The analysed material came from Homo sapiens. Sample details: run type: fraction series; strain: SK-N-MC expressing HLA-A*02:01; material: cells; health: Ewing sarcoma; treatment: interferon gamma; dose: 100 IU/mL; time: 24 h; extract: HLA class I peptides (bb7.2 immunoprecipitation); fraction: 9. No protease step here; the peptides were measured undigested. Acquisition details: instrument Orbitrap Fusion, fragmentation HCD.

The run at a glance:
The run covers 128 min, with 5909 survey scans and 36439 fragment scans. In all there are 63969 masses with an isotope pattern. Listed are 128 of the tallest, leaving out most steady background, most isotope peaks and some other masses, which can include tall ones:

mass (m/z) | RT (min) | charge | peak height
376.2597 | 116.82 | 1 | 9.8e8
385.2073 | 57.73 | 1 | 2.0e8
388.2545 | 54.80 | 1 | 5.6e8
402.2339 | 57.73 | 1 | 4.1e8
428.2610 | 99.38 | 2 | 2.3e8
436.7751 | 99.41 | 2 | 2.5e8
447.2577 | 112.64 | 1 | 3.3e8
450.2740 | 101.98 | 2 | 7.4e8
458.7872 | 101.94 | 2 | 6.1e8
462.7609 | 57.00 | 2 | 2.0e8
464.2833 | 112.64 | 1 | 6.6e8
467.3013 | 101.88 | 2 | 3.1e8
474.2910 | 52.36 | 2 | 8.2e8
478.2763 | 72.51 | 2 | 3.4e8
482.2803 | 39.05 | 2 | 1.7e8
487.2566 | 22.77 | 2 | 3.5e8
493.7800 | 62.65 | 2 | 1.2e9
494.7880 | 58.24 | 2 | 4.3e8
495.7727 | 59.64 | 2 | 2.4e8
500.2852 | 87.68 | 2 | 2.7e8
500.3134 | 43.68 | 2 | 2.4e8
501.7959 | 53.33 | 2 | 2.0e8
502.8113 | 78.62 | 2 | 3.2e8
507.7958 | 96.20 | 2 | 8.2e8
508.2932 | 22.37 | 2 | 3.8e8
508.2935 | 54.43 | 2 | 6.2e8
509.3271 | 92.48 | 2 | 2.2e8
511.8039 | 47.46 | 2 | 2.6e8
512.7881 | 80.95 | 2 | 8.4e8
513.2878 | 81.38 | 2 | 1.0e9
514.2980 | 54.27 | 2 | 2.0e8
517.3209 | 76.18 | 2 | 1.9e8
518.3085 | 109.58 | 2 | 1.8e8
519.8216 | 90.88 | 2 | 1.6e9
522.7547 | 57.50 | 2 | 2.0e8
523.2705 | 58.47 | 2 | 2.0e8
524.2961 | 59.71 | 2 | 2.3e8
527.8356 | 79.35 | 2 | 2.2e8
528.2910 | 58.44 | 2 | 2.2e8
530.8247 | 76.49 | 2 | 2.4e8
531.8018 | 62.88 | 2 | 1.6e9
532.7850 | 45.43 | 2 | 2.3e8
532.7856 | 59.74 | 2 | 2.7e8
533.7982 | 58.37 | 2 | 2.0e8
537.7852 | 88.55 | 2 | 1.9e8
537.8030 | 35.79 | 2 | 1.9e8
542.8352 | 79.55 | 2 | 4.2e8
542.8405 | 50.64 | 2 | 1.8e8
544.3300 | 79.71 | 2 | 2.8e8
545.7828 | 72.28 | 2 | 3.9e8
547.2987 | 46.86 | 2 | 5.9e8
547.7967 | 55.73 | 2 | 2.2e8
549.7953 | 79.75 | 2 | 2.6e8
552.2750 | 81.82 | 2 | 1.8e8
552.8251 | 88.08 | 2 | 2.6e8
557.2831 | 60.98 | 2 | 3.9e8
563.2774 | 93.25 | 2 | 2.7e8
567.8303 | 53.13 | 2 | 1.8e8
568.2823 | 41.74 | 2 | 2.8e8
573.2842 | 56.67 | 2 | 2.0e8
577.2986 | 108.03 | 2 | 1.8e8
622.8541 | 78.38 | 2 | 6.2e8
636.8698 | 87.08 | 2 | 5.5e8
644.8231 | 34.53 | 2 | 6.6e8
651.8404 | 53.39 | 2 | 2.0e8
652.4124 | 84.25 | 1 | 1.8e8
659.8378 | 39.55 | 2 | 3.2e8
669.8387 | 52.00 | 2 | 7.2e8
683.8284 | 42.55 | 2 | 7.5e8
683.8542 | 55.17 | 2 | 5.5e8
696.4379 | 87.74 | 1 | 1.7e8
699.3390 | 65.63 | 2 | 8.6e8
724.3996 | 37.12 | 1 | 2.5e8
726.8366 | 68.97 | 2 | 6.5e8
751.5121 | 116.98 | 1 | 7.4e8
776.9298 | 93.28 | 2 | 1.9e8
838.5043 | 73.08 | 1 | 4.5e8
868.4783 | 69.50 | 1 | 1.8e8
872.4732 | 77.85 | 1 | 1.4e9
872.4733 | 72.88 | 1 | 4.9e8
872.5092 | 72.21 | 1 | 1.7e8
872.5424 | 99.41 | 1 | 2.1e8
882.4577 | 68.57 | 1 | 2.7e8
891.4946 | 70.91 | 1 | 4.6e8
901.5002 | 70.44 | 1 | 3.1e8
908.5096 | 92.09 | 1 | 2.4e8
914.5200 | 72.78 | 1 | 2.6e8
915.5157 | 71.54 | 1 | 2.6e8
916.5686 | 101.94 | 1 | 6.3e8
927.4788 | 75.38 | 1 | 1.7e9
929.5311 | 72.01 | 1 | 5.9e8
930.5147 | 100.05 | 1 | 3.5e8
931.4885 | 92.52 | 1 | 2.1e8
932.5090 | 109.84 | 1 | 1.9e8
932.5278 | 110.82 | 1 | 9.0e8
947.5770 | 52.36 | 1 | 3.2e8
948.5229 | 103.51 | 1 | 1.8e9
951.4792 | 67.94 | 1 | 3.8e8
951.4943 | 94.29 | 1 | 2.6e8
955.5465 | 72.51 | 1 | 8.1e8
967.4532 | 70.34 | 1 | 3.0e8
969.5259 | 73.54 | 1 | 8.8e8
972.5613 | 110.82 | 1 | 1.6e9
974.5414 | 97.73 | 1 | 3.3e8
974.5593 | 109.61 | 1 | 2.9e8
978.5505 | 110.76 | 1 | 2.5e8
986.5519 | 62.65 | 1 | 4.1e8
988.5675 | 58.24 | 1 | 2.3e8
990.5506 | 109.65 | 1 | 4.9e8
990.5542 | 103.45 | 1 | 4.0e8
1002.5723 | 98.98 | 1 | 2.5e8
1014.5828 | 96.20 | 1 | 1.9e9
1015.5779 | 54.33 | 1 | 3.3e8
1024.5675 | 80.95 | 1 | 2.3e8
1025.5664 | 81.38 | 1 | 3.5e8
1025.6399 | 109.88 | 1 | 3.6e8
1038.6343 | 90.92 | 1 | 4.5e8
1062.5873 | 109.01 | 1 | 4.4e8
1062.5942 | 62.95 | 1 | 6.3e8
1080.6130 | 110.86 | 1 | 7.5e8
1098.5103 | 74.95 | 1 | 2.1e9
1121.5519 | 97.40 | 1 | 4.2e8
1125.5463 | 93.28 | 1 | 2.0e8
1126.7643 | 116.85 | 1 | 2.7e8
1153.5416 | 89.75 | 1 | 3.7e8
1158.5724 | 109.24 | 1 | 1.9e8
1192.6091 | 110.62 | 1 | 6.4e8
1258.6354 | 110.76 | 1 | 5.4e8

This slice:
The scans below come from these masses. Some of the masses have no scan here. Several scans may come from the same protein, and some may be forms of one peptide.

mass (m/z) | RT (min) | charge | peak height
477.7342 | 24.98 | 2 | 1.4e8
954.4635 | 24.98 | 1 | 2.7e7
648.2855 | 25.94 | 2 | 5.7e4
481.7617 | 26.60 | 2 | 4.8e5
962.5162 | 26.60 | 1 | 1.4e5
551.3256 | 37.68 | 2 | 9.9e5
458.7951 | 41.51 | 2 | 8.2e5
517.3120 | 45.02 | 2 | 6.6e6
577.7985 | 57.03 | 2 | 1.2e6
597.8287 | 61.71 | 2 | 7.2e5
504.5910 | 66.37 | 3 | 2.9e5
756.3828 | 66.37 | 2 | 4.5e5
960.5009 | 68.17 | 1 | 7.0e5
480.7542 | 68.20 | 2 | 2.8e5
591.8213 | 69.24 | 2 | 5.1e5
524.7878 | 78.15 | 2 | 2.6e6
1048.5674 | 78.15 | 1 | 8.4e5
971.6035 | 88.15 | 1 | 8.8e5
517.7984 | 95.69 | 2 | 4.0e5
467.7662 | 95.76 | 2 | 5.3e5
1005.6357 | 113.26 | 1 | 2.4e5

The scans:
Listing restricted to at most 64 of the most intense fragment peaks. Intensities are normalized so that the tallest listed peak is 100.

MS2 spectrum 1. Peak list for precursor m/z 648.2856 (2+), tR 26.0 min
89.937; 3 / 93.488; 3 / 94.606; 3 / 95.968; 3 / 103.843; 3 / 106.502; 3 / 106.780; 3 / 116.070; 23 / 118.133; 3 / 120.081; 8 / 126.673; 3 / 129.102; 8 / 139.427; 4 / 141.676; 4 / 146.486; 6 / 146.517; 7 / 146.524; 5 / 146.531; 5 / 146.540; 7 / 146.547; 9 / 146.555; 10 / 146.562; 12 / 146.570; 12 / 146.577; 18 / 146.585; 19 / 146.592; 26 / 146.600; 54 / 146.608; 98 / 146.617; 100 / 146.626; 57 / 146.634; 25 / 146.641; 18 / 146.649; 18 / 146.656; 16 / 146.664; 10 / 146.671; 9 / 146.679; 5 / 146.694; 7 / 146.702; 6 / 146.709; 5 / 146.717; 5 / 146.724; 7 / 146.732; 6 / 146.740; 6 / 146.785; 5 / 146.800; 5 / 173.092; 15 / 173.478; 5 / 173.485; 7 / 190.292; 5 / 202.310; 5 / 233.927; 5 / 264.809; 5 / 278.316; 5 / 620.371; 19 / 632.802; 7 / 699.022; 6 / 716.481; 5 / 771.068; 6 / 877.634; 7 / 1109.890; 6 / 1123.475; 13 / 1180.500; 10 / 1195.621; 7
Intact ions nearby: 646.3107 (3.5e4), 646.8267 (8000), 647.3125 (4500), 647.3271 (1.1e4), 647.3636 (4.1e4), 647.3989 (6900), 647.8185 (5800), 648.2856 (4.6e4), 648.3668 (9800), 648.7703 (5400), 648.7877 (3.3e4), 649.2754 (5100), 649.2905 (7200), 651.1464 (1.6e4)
Identified fragments: -
Sequence: unassigned

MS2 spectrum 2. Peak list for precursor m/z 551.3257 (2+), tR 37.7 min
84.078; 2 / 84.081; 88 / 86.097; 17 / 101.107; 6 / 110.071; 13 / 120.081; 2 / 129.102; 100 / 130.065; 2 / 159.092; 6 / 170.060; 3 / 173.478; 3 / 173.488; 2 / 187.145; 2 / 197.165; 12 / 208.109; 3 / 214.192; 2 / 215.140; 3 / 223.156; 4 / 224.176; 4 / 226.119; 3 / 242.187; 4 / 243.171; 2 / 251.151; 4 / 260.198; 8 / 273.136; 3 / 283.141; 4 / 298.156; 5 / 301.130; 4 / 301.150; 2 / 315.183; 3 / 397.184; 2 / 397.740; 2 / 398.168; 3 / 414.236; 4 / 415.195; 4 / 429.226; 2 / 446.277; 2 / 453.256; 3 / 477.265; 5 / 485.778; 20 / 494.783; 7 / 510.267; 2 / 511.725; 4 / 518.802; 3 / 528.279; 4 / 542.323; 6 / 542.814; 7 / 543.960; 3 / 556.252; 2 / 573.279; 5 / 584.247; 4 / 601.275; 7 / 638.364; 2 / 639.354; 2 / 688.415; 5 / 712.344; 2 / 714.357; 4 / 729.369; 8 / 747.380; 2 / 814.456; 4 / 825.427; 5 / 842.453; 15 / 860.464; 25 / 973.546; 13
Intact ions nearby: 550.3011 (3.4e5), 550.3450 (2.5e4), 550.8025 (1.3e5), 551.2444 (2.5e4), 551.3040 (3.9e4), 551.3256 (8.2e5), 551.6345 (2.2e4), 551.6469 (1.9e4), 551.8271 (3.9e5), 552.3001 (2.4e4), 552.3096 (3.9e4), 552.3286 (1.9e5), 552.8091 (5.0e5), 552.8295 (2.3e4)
Identified fragments: 260.198 (y2), 446.277 (y3), 688.415 (y5), 860.464 (y7), 973.546 (y8), 242.187 (b2), 414.236 (b4), 842.453 (b7), 485.778 (b8++), 243.171 (y2-NH3), 224.176 (b2-H2O), 638.364 (b6-H2O), 825.427 (b7-NH3), 477.265 (b8-NH3++), 101.107 (a1), 214.192 (a2), 814.456 (a7), 542.814 (precursor-NH3++), 301.150 (internal GDK), 415.195 (internal GDKN), 429.226 (internal KNW), 84.081 (immonium K-NH3), 86.097 (immonium L/I), 159.092 (immonium W)
Sequence: KIGDKNWKI
How sure: high

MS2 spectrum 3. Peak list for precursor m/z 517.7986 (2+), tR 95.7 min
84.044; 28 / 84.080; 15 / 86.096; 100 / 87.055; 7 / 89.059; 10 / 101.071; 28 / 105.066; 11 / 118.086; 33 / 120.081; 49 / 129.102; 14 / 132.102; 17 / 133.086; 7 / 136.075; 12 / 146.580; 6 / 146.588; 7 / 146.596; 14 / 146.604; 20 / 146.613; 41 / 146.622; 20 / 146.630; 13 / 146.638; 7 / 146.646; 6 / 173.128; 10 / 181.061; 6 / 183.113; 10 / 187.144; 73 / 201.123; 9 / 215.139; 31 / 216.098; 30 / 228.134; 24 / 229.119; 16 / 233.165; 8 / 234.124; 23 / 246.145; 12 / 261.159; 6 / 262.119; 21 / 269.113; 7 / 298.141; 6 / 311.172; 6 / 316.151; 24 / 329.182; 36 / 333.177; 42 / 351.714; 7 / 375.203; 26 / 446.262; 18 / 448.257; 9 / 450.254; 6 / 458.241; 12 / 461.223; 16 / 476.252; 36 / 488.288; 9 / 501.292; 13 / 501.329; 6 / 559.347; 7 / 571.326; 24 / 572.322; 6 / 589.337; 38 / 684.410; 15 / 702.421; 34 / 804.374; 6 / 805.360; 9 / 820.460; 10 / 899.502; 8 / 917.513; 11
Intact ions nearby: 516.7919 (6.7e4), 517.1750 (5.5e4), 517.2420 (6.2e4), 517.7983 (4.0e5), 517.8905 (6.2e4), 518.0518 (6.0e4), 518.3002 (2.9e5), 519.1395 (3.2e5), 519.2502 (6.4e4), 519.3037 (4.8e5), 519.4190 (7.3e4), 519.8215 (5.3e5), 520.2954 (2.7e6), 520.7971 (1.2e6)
Identified fragments: 118.086 (y1), 246.145 (y2), 333.177 (y3), 446.262 (y4), 559.347 (y5), 820.460 (y7), 215.139 (b2), 329.182 (b3), 476.252 (b4), 589.337 (b5), 702.421 (b6), 917.513 (b8), 228.134 (y2-H2O), 229.119 (y2-NH3), 316.151 (y3-NH3), 311.172 (b3-H2O), 458.241 (b4-H2O), 571.326 (b5-H2O), 684.410 (b6-H2O), 899.502 (b8-H2O), 187.144 (a2), 448.257 (a4), 173.128 (internal IS-CO), 183.113 (internal IS-H2O), 201.123 (internal IS), 216.098 (internal SQ), 233.165 (internal FI-CO), 234.124 (internal NF-CO), 261.159 (internal FI), 262.119 (internal NF), 375.203 (internal INF), 488.288 (internal INFI), 84.044 (immonium Q-NH3), 86.096 (immonium L/I), 87.055 (immonium N), 101.071 (immonium Q), 120.081 (immonium F)
Sequence: TINFIISQV
How sure: high

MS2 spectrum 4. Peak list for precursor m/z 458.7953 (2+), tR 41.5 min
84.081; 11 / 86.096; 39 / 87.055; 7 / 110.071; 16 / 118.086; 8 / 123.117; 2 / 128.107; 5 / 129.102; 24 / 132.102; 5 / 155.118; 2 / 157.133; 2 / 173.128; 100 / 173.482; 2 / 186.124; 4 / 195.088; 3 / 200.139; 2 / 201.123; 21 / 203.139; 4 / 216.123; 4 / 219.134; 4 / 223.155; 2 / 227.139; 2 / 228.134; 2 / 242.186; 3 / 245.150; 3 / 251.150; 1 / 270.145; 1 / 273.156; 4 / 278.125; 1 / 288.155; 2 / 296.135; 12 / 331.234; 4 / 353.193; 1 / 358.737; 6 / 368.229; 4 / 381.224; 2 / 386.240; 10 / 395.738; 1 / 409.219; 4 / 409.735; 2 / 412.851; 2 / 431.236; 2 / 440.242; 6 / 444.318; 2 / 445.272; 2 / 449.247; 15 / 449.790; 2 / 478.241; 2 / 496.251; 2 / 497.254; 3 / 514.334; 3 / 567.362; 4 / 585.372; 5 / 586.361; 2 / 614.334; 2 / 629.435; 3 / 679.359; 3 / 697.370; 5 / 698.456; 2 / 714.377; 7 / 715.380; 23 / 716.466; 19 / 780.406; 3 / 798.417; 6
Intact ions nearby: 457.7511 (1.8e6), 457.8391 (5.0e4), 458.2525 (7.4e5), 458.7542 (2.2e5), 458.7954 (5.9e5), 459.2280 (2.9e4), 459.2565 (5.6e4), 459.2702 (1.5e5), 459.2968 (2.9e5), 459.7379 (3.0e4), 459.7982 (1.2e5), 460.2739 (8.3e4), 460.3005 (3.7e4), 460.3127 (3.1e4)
Identified fragments: 132.102 (y1), 203.139 (y2), 331.234 (y3), 444.318 (y4), 629.435 (y6), 716.466 (y7), 358.737 (y7++), 201.123 (b2), 288.155 (b3), 586.361 (b6), 698.456 (y7-H2O), 270.145 (b3-H2O), 228.134 (b5-H2O++), 173.128 (a2), 449.790 (precursor-H2O++), 186.124 (internal GK), 200.139 (internal KA), 242.186 (internal KL), 273.156 (internal SGK), 386.240 (internal LSGK), 84.081 (immonium K-NH3), 86.096 (immonium L/I)
Sequence: SLSGKLKAL
How sure: high

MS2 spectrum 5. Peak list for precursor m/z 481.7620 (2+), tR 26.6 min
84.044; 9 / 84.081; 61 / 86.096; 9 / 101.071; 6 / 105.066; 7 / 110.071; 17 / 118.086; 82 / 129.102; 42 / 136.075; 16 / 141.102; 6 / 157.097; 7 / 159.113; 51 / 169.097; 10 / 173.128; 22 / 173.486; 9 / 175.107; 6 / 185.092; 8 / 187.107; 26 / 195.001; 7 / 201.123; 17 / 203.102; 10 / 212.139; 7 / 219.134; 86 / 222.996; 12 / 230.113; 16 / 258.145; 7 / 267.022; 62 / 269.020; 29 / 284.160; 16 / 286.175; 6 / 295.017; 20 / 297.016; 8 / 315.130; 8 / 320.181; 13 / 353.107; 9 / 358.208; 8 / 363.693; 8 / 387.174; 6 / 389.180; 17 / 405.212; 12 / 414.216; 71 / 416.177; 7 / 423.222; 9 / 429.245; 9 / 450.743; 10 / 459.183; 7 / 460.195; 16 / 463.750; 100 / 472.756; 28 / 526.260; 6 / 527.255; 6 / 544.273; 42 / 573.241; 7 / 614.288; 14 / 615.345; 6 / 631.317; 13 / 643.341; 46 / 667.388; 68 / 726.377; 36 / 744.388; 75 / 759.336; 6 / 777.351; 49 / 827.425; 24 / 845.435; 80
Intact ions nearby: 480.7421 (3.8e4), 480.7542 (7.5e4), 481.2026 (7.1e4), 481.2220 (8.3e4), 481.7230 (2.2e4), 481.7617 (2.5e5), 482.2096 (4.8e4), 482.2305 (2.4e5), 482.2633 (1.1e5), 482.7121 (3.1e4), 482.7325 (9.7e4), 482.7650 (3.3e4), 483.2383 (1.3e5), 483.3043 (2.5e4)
Identified fragments: 118.086 (y1), 219.134 (y2), 320.181 (y3), 358.208 (b3), 429.245 (b4), 544.273 (b5), 643.341 (b6), 744.388 (b7), 845.435 (b8), 423.222 (b8++), 201.123 (y2-H2O), 212.139 (b2-H2O), 526.260 (b5-H2O), 726.377 (b7-H2O), 363.693 (b7-H2O++), 827.425 (b8-H2O), 414.216 (b8-H2O++), 615.345 (a6), 472.756 (precursor-H2O++), 175.107 (internal TT-CO), 185.092 (internal TT-H2O), 203.102 (internal TT), 230.113 (internal TQ), 315.130 (internal QAD), 416.177 (internal TQAD), 84.044 (immonium Q-NH3), 84.081 (immonium K-NH3), 101.071 (immonium Q)
Sequence: KTQADVTTV
How sure: high

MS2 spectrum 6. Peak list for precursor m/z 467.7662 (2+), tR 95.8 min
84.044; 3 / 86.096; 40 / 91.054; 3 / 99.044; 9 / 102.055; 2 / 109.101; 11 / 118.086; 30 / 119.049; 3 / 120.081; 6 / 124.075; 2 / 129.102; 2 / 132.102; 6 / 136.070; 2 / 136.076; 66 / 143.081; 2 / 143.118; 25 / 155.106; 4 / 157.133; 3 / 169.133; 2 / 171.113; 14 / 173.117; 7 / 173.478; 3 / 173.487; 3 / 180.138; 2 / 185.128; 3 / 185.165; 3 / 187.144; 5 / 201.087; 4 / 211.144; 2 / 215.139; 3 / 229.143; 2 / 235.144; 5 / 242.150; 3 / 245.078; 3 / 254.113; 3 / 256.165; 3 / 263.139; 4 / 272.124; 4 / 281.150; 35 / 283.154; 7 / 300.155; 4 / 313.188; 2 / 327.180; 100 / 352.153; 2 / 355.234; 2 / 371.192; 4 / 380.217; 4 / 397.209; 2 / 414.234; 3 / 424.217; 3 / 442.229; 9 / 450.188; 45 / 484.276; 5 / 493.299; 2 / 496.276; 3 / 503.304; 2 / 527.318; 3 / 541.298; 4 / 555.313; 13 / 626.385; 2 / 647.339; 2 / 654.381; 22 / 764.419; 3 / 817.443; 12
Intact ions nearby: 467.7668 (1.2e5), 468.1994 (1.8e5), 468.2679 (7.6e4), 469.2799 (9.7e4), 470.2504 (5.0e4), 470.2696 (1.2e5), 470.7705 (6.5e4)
Identified fragments: 118.086 (y1), 281.150 (y2), 380.217 (y3), 493.299 (y4), 764.419 (y7), 171.113 (b2), 300.155 (b3), 371.192 (b4), 442.229 (b5), 555.313 (b6), 654.381 (b7), 817.443 (b8), 263.139 (y2-H2O), 424.217 (b5-H2O), 143.118 (a2), 414.234 (a5), 527.318 (a6), 626.385 (a7), 143.081 (internal AA), 157.133 (internal AL-CO), 185.128 (internal AL), 201.087 (internal EA), 254.113 (internal EAA-H2O), 256.165 (internal AAL), 272.124 (internal EAA), 355.234 (internal AALV), 84.044 (immonium E-H2O), 86.096 (immonium L/I), 102.055 (immonium E), 136.076 (immonium Y)
Sequence: GLEAALVYV
How sure: high

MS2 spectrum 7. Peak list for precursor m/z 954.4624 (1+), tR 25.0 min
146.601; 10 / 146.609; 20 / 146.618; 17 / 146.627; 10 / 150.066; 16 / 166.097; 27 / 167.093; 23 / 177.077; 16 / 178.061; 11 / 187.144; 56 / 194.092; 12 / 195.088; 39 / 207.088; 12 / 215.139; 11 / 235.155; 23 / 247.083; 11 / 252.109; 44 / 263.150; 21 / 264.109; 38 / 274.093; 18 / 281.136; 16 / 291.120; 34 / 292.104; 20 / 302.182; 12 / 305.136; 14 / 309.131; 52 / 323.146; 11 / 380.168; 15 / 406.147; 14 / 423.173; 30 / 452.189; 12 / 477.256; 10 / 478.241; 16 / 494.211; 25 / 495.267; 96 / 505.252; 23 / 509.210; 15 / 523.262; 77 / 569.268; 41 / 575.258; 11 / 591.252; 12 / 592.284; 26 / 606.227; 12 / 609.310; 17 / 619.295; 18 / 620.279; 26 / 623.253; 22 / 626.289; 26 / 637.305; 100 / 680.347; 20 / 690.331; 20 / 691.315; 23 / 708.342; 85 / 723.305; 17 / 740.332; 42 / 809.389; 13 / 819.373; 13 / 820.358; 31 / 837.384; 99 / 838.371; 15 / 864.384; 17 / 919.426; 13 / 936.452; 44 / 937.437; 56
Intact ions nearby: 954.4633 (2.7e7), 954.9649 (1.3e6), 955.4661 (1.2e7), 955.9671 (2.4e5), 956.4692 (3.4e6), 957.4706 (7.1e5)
Identified fragments: 569.268 (y5), 626.289 (y6), 740.332 (y7), 215.139 (b2), 523.262 (b5), 637.305 (b6), 708.342 (b7), 837.384 (b8), 723.305 (y7-NH3), 505.252 (b5-H2O), 619.295 (b6-H2O), 620.279 (b6-NH3), 690.331 (b7-H2O), 691.315 (b7-NH3), 819.373 (b8-H2O), 820.358 (b8-NH3), 187.144 (a2), 495.267 (a5), 609.310 (a6), 680.347 (a7), 809.389 (a8), 936.452 (precursor-H2O), 937.437 (precursor-NH3), 167.093 (internal GH-CO), 195.088 (internal GH), 252.109 (internal HN), 309.131 (internal NGH), 323.146 (internal HNA), 380.168 (internal GHNA), 423.173 (internal NGHN), 452.189 (internal HNAE)
Sequence: TINGHNAEV
How sure: high

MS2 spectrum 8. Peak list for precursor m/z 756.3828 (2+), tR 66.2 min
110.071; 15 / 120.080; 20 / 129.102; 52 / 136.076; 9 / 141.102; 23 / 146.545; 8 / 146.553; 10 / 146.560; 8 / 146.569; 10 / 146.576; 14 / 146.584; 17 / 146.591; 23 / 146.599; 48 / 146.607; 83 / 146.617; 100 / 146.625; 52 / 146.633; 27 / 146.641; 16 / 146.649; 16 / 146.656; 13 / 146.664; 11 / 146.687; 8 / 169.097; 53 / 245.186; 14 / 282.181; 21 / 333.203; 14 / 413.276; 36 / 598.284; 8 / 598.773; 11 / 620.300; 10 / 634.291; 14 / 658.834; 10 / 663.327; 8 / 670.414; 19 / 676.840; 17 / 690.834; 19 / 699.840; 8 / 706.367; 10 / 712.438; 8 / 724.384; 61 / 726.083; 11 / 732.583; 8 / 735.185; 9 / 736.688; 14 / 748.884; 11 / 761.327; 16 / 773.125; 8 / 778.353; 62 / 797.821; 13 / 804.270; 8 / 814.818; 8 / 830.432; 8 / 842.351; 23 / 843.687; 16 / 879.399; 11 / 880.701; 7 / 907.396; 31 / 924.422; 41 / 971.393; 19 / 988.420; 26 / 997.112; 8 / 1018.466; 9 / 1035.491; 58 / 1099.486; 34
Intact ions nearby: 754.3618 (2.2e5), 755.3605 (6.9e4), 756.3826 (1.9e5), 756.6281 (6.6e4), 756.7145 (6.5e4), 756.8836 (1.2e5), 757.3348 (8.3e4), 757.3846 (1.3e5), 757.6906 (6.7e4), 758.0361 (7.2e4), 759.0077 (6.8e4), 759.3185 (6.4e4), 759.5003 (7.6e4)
Identified fragments: 245.186 (y2), 413.276 (y4), 670.414 (y6), 598.284 (b4), 842.351 (b6), 971.393 (b7), 1099.486 (b8), 598.773 (b9++), 634.291 (b10++), 690.834 (b11++), 663.327 (b5-CH4SO), 778.353 (b6-CH4SO), 907.396 (b7-CH4SO), 1035.491 (b8-CH4SO), 724.384 (precursor-CH4SO++), 120.080 (immonium F)
Sequence: RM[Oxidation]FFEDEKPALL
How sure: high

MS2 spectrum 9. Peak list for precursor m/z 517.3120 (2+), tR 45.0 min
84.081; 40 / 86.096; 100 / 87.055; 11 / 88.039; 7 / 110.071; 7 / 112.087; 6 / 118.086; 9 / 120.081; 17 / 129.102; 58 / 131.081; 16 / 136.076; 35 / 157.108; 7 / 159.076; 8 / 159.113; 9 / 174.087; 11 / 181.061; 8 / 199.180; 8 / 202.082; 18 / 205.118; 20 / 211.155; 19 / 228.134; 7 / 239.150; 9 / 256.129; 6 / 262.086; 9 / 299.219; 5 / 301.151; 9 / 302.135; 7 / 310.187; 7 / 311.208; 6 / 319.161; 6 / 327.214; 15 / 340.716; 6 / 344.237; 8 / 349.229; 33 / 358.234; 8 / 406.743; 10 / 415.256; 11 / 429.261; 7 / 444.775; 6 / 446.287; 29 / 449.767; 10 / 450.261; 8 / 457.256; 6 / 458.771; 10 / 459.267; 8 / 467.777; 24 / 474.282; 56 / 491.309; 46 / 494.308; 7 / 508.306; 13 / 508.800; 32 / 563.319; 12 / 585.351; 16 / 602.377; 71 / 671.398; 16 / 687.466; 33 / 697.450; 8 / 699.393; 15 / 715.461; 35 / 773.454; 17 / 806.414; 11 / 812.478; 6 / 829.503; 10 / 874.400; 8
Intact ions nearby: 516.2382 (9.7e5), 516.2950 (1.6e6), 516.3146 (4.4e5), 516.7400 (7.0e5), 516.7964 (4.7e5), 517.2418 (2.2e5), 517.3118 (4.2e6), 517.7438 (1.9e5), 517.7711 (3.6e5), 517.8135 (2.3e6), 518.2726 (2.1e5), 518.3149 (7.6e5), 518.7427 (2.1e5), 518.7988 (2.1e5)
Identified fragments: 118.086 (y1), 205.118 (y2), 319.161 (y3), 327.214 (b3), 474.282 (b4), 602.377 (b5), 715.461 (b6), 358.234 (b6++), 829.503 (b7), 415.256 (b7++), 458.771 (b8++), 301.151 (y3-H2O), 302.135 (y3-NH3), 239.150 (b2-NH3), 310.187 (b3-NH3), 457.256 (b4-NH3), 585.351 (b5-NH3), 697.450 (b6-H2O), 349.229 (b6-H2O++), 812.478 (b7-NH3), 406.743 (b7-NH3++), 449.767 (b8-H2O++), 450.261 (b8-NH3++), 299.219 (a3), 446.287 (a4), 687.466 (a6), 508.306 (precursor-H2O++), 508.800 (precursor-NH3++), 174.087 (internal NS-CO), 202.082 (internal NS), 228.134 (internal IN), 84.081 (immonium K-NH3), 86.096 (immonium L/I), 87.055 (immonium N), 112.087 (immonium R-NH3), 120.081 (immonium F)
Sequence: RVAFKINSV
How sure: high

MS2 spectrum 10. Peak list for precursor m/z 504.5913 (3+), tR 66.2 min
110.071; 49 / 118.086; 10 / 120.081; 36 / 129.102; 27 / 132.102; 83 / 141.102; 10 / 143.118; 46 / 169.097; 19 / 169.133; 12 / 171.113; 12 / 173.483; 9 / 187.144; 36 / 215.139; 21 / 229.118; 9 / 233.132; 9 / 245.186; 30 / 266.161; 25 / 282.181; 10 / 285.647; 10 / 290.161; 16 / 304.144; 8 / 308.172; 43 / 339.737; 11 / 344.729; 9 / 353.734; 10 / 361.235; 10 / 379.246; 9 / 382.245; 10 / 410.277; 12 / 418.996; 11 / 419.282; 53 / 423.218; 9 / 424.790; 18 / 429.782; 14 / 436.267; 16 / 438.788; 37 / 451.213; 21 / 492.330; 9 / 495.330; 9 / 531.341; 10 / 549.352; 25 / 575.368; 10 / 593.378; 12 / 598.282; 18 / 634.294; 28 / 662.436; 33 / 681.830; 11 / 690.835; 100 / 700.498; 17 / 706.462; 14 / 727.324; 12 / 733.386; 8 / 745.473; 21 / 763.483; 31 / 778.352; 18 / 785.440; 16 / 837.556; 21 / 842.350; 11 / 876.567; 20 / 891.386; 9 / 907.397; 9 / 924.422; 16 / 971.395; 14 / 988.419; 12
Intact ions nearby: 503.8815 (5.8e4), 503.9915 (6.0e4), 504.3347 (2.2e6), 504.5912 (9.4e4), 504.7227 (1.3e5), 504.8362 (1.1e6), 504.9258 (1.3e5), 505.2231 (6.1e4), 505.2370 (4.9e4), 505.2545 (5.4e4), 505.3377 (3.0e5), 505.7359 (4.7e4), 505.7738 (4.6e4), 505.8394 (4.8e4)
Same neutral mass as scan 8, at another charge and at about the same time. Recurring here: scan 8's b4, b6, b7, b10++, b11++ and y2.
Identified fragments: 132.102 (y1), 245.186 (y2), 785.440 (y7), 304.144 (b2), 451.213 (b3), 598.282 (b4), 727.324 (b5), 842.350 (b6), 971.395 (b7), 634.294 (b10++), 690.835 (b11++), 778.352 (b6-CH4SO), 907.397 (b7-CH4SO), 681.830 (b11-H2O++), 423.218 (a3), 282.181 (internal PAL), 410.277 (internal KPAL), 120.081 (immonium F)
Sequence: RM[Oxidation]FFEDEKPALL
How sure: high
Probably co-isolated: AVHKLLTLI (2+, m/z 504.34): 171.113 (b2), 308.172 (b3), 436.267 (b4), 549.352 (b5), 662.436 (b6), 700.498 (y6), 763.483 (b7), 837.556 (y7), 876.567 (b8)

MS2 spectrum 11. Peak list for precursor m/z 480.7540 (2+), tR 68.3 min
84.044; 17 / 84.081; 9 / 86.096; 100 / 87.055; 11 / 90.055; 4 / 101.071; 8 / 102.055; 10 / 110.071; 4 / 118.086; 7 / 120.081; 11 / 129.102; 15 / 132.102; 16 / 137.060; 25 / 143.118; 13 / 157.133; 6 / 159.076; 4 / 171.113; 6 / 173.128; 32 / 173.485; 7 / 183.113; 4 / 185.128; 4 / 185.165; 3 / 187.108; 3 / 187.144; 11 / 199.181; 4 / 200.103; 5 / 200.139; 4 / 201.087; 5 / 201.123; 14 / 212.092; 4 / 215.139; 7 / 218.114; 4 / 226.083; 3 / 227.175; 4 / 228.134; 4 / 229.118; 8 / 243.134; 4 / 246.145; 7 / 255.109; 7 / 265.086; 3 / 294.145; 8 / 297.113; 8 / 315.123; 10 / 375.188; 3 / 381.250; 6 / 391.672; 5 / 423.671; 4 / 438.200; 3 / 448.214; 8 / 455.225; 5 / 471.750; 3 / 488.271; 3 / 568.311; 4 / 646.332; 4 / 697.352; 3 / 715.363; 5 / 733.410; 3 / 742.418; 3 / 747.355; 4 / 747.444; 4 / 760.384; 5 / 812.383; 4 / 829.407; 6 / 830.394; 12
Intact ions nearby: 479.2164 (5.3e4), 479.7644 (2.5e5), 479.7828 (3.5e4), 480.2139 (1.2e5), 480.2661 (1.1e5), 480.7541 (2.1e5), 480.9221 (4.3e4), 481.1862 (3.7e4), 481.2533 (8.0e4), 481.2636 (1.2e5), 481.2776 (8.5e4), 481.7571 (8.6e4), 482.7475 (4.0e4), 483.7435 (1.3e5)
Identified fragments: 132.102 (y1), 246.145 (y2), 375.188 (y3), 488.271 (y4), 760.384 (y7), 201.123 (b2), 715.363 (b7), 829.407 (b8), 228.134 (y2-H2O), 229.118 (y2-NH3), 183.113 (b2-H2O), 455.225 (b5-H2O), 568.311 (b6-H2O), 697.352 (b7-H2O), 812.383 (b8-NH3), 173.128 (a2), 471.750 (precursor-H2O++), 159.076 (internal GT), 187.144 (internal TI-CO), 215.139 (internal TI), 243.134 (internal IE), 84.044 (immonium E-H2O), 86.096 (immonium L/I), 87.055 (immonium N), 102.055 (immonium E)
Sequence: SLNGTIENL
How sure: high

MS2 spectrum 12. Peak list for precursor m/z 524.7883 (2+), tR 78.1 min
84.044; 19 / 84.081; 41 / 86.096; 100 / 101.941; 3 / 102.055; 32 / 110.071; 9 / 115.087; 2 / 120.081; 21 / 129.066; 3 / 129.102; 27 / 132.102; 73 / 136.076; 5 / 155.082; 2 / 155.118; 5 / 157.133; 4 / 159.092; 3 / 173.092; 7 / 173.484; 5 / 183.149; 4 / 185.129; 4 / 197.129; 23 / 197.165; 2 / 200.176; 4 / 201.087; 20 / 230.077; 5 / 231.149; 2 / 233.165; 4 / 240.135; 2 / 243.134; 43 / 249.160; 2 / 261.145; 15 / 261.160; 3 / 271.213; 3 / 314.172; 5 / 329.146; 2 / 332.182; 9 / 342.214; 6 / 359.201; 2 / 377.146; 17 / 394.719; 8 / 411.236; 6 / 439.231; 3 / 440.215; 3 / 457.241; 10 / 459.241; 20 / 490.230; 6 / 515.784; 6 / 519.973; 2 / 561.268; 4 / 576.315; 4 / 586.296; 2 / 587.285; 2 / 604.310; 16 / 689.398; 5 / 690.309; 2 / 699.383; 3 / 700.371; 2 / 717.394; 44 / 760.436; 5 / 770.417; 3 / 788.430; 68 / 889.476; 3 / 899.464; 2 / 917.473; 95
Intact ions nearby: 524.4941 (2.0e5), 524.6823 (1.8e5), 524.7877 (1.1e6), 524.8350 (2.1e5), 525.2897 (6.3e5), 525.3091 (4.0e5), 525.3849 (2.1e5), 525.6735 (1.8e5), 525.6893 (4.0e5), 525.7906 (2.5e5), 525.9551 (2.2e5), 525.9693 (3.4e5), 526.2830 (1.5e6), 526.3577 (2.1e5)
Identified fragments: 132.102 (y1), 261.145 (y2), 332.182 (y3), 342.214 (b3), 457.241 (b4), 604.310 (b5), 717.394 (b6), 359.201 (b6++), 788.430 (b7), 394.719 (b7++), 917.473 (b8), 459.241 (b8++), 243.134 (y2-H2O), 314.172 (y3-H2O), 439.231 (b4-H2O), 440.215 (b4-NH3), 586.296 (b5-H2O), 587.285 (b5-NH3), 699.383 (b6-H2O), 700.371 (b6-NH3), 770.417 (b7-H2O), 899.464 (b8-H2O), 200.176 (a2), 576.315 (a5), 689.398 (a6), 760.436 (a7), 889.476 (a8), 515.784 (precursor-H2O++), 157.133 (internal LA-CO), 173.092 (internal AE-CO), 185.129 (internal LA), 201.087 (internal AE), 230.077 (internal ND), 233.165 (internal FL-CO), 261.160 (internal FL), 329.146 (internal VND), 377.146 (internal NDF), 490.230 (internal NDFL), 84.044 (immonium E-H2O), 84.081 (immonium K-NH3), 86.096 (immonium L/I), 102.055 (immonium E), 120.081 (immonium F)
Sequence: KVNDFLAEI
How sure: high

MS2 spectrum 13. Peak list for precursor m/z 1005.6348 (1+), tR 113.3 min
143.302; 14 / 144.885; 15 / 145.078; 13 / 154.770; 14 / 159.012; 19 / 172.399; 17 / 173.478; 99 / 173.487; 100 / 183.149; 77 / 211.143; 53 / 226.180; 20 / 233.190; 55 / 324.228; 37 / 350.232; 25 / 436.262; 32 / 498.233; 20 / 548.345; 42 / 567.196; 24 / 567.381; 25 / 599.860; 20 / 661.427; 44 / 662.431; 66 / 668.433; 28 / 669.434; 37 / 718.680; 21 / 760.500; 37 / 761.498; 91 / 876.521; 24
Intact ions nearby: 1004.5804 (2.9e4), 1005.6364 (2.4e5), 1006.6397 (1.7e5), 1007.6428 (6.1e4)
Identified fragments: 668.433 (y6), 548.345 (b5), 661.427 (b6), 760.500 (b7)
Sequence: [Gln->pyro-Glu]-QLLPLIVNL
How sure: fairly high

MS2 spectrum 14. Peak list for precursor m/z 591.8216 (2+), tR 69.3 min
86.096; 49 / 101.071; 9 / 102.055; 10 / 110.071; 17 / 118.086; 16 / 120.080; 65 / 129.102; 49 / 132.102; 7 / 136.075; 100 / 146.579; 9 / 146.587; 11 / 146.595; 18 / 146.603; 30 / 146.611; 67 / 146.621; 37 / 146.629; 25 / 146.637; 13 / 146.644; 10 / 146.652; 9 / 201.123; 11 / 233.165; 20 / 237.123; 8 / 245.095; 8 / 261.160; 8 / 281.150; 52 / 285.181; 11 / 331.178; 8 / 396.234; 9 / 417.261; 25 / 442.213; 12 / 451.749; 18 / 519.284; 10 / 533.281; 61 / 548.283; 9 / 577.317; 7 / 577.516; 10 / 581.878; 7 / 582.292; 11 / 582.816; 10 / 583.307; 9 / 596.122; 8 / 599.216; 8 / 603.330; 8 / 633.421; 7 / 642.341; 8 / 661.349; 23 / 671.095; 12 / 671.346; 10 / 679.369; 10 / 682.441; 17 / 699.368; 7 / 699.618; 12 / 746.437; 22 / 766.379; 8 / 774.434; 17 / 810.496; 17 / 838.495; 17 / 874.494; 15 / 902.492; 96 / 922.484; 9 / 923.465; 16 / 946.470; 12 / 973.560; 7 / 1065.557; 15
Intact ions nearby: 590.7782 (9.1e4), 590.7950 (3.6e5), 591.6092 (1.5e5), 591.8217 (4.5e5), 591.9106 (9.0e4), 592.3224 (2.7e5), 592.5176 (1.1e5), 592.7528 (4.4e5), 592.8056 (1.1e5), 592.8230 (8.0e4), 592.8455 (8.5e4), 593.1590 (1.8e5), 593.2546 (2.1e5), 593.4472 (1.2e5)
Identified fragments: 118.086 (y1), 281.150 (y2), 766.379 (y6), 922.484 (y7), 261.160 (b2), 417.261 (b3), 661.349 (b5), 331.178 (b5++), 774.434 (b6), 902.492 (b7), 451.749 (b7++), 1065.557 (b8), 533.281 (b8++), 838.495 (b7-CH4SO), 233.165 (a2), 746.437 (a6), 874.494 (a7), 582.816 (precursor-H2O++), 583.307 (precursor-NH3++), 245.095 (internal PM[Oxidation]), 86.096 (immonium L/I), 101.071 (immonium Q), 120.080 (immonium F), 136.075 (immonium Y)
Sequence: FLRPM[Oxidation]LQYV
How sure: high

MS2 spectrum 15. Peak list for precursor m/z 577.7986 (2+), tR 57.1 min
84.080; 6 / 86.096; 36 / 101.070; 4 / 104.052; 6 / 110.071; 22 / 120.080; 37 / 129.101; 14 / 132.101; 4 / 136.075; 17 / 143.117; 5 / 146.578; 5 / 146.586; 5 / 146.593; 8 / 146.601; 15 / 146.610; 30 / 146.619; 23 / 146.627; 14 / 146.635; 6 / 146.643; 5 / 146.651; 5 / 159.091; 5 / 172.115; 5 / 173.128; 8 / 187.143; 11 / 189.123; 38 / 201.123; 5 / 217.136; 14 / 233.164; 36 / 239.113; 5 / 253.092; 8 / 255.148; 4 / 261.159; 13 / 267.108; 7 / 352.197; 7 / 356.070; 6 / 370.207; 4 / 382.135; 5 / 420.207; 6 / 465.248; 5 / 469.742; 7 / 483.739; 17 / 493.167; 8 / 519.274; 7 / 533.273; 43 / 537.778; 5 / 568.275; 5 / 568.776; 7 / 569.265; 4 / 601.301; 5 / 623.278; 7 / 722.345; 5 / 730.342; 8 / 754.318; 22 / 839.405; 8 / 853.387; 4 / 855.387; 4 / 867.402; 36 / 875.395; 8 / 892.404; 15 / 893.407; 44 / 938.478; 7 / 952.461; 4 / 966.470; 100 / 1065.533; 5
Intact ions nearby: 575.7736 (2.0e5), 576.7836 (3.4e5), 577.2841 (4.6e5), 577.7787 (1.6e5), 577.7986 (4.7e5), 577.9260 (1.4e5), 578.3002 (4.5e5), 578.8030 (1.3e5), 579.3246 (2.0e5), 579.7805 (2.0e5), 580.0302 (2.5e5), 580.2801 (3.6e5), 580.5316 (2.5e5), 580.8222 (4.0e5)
Identified fragments: 189.123 (y2), 754.318 (b6), 867.402 (b7), 966.470 (b8), 483.739 (b8++), 1065.533 (b9), 533.273 (b9++), 217.136 (a2), 839.405 (a7), 938.478 (a8), 239.113 (internal EH-CO), 253.092 (internal HD), 267.108 (internal EH), 382.135 (internal EHD), 465.248 (internal HDLV), 86.096 (immonium L/I), 101.070 (immonium Q), 104.052 (immonium M), 110.071 (immonium H)
Sequence: MLQEHDLVVA
How sure: fairly high

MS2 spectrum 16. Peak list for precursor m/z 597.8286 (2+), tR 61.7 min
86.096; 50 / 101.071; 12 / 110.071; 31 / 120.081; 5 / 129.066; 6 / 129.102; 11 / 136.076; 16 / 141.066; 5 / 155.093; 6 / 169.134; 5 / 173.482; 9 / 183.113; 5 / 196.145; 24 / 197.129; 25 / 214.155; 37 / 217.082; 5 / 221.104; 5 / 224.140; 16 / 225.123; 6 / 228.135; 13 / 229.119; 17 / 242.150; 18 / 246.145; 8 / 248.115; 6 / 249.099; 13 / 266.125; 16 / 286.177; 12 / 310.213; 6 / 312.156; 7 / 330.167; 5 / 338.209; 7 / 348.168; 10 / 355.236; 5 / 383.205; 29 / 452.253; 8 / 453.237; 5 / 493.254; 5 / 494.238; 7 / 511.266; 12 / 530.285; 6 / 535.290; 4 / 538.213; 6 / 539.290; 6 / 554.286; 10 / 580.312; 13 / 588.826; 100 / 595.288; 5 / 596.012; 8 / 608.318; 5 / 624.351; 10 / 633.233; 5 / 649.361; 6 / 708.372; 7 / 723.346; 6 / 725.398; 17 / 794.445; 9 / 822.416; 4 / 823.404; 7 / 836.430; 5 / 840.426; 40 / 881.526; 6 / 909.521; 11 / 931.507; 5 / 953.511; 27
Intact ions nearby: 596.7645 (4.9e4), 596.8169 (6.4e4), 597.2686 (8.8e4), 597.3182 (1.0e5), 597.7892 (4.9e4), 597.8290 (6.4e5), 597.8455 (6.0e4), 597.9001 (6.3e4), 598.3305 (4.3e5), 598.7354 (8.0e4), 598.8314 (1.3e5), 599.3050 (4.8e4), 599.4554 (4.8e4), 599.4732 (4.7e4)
Identified fragments: 246.145 (y2), 383.205 (y3), 511.266 (y4), 624.351 (y5), 725.398 (y6), 840.426 (y7), 953.511 (y8), 242.150 (b2), 355.236 (b3), 539.290 (b9++), 228.135 (y2-H2O), 229.119 (y2-NH3), 493.254 (y4-H2O), 494.238 (y4-NH3), 708.372 (y6-NH3), 822.416 (y7-H2O), 823.404 (y7-NH3), 224.140 (b2-H2O), 225.123 (b2-NH3), 338.209 (b3-NH3), 452.253 (b4-H2O), 453.237 (b4-NH3), 554.286 (b5-NH3), 794.445 (b7-H2O), 931.507 (b8-H2O), 530.285 (b9-H2O++), 101.071 (a1), 214.155 (a2), 588.826 (precursor-H2O++), 217.082 (internal DT), 266.125 (internal QH), 312.156 (internal IDT-H2O), 330.167 (internal IDT), 86.096 (immonium L/I), 110.071 (immonium H)
Sequence: QLIDTLQHQV
How sure: high

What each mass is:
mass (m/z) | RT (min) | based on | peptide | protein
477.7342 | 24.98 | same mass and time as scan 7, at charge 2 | TINGHNAEV | HNRNPA2B1
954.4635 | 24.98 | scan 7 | TINGHNAEV | HNRNPA2B1
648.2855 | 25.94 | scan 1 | unknown | -
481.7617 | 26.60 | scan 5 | KTQADVTTV | CKAP2L
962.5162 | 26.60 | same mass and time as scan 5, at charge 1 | KTQADVTTV | CKAP2L
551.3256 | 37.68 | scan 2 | KIGDKNWKI | CKAP5
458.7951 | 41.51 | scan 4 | SLSGKLKAL | C12orf57
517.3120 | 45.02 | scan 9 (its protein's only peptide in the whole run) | RVAFKINSV | RSAD2 (rests on one peptide)
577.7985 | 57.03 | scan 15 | MLQEHDLVVA | CKAP2L
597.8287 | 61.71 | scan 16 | QLIDTLQHQV | UACA
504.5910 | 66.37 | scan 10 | RM[Oxidation]FFEDEKPALL | CKAP5
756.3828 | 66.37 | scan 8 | RM[Oxidation]FFEDEKPALL | CKAP5
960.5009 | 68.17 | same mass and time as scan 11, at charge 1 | SLNGTIENL | UACA
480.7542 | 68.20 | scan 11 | SLNGTIENL | UACA
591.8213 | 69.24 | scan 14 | FLRPM[Oxidation]LQYV | IPO5
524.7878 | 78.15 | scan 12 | KVNDFLAEI | CKAP5
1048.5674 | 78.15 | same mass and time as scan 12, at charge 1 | KVNDFLAEI | CKAP5
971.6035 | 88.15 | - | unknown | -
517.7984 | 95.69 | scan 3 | TINFIISQV | CKAP5
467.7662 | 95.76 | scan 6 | GLEAALVYV | CKAP5
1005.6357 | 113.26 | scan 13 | [Gln->pyro-Glu]-QLLPLIVNL | IPO5 (or a close relative)

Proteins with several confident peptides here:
- Scans 2, 3, 6, 8, 10 and 12: 5 peptides of Cytoskeleton-associated protein 5 (CKAP5, Q14008). These scans cover residues 68-76, 791-802, 868-876, 1541-1549 and 1828-1836 of its 2032 residues.
- Scans 5 and 15: 2 peptides of Cytoskeleton-associated protein 2-like (CKAP2L, Q8IYA6). These scans cover residues 438-446 and 703-712 of its 745 residues.
- Scans 11 and 16: 2 peptides of Uveal autoantigen with coiled-coil domains and ankyrin repeats (UACA, Q9BZF9). These scans cover residues 1123-1131 and 1354-1363 of its 1416 residues.
- Scans 13 and 14: 2 peptides of Importin-5 (IPO5, O00410). These scans cover residues 863-871 and 906-914 of its 1097 residues. 1 of the peptides could also come from a close relative.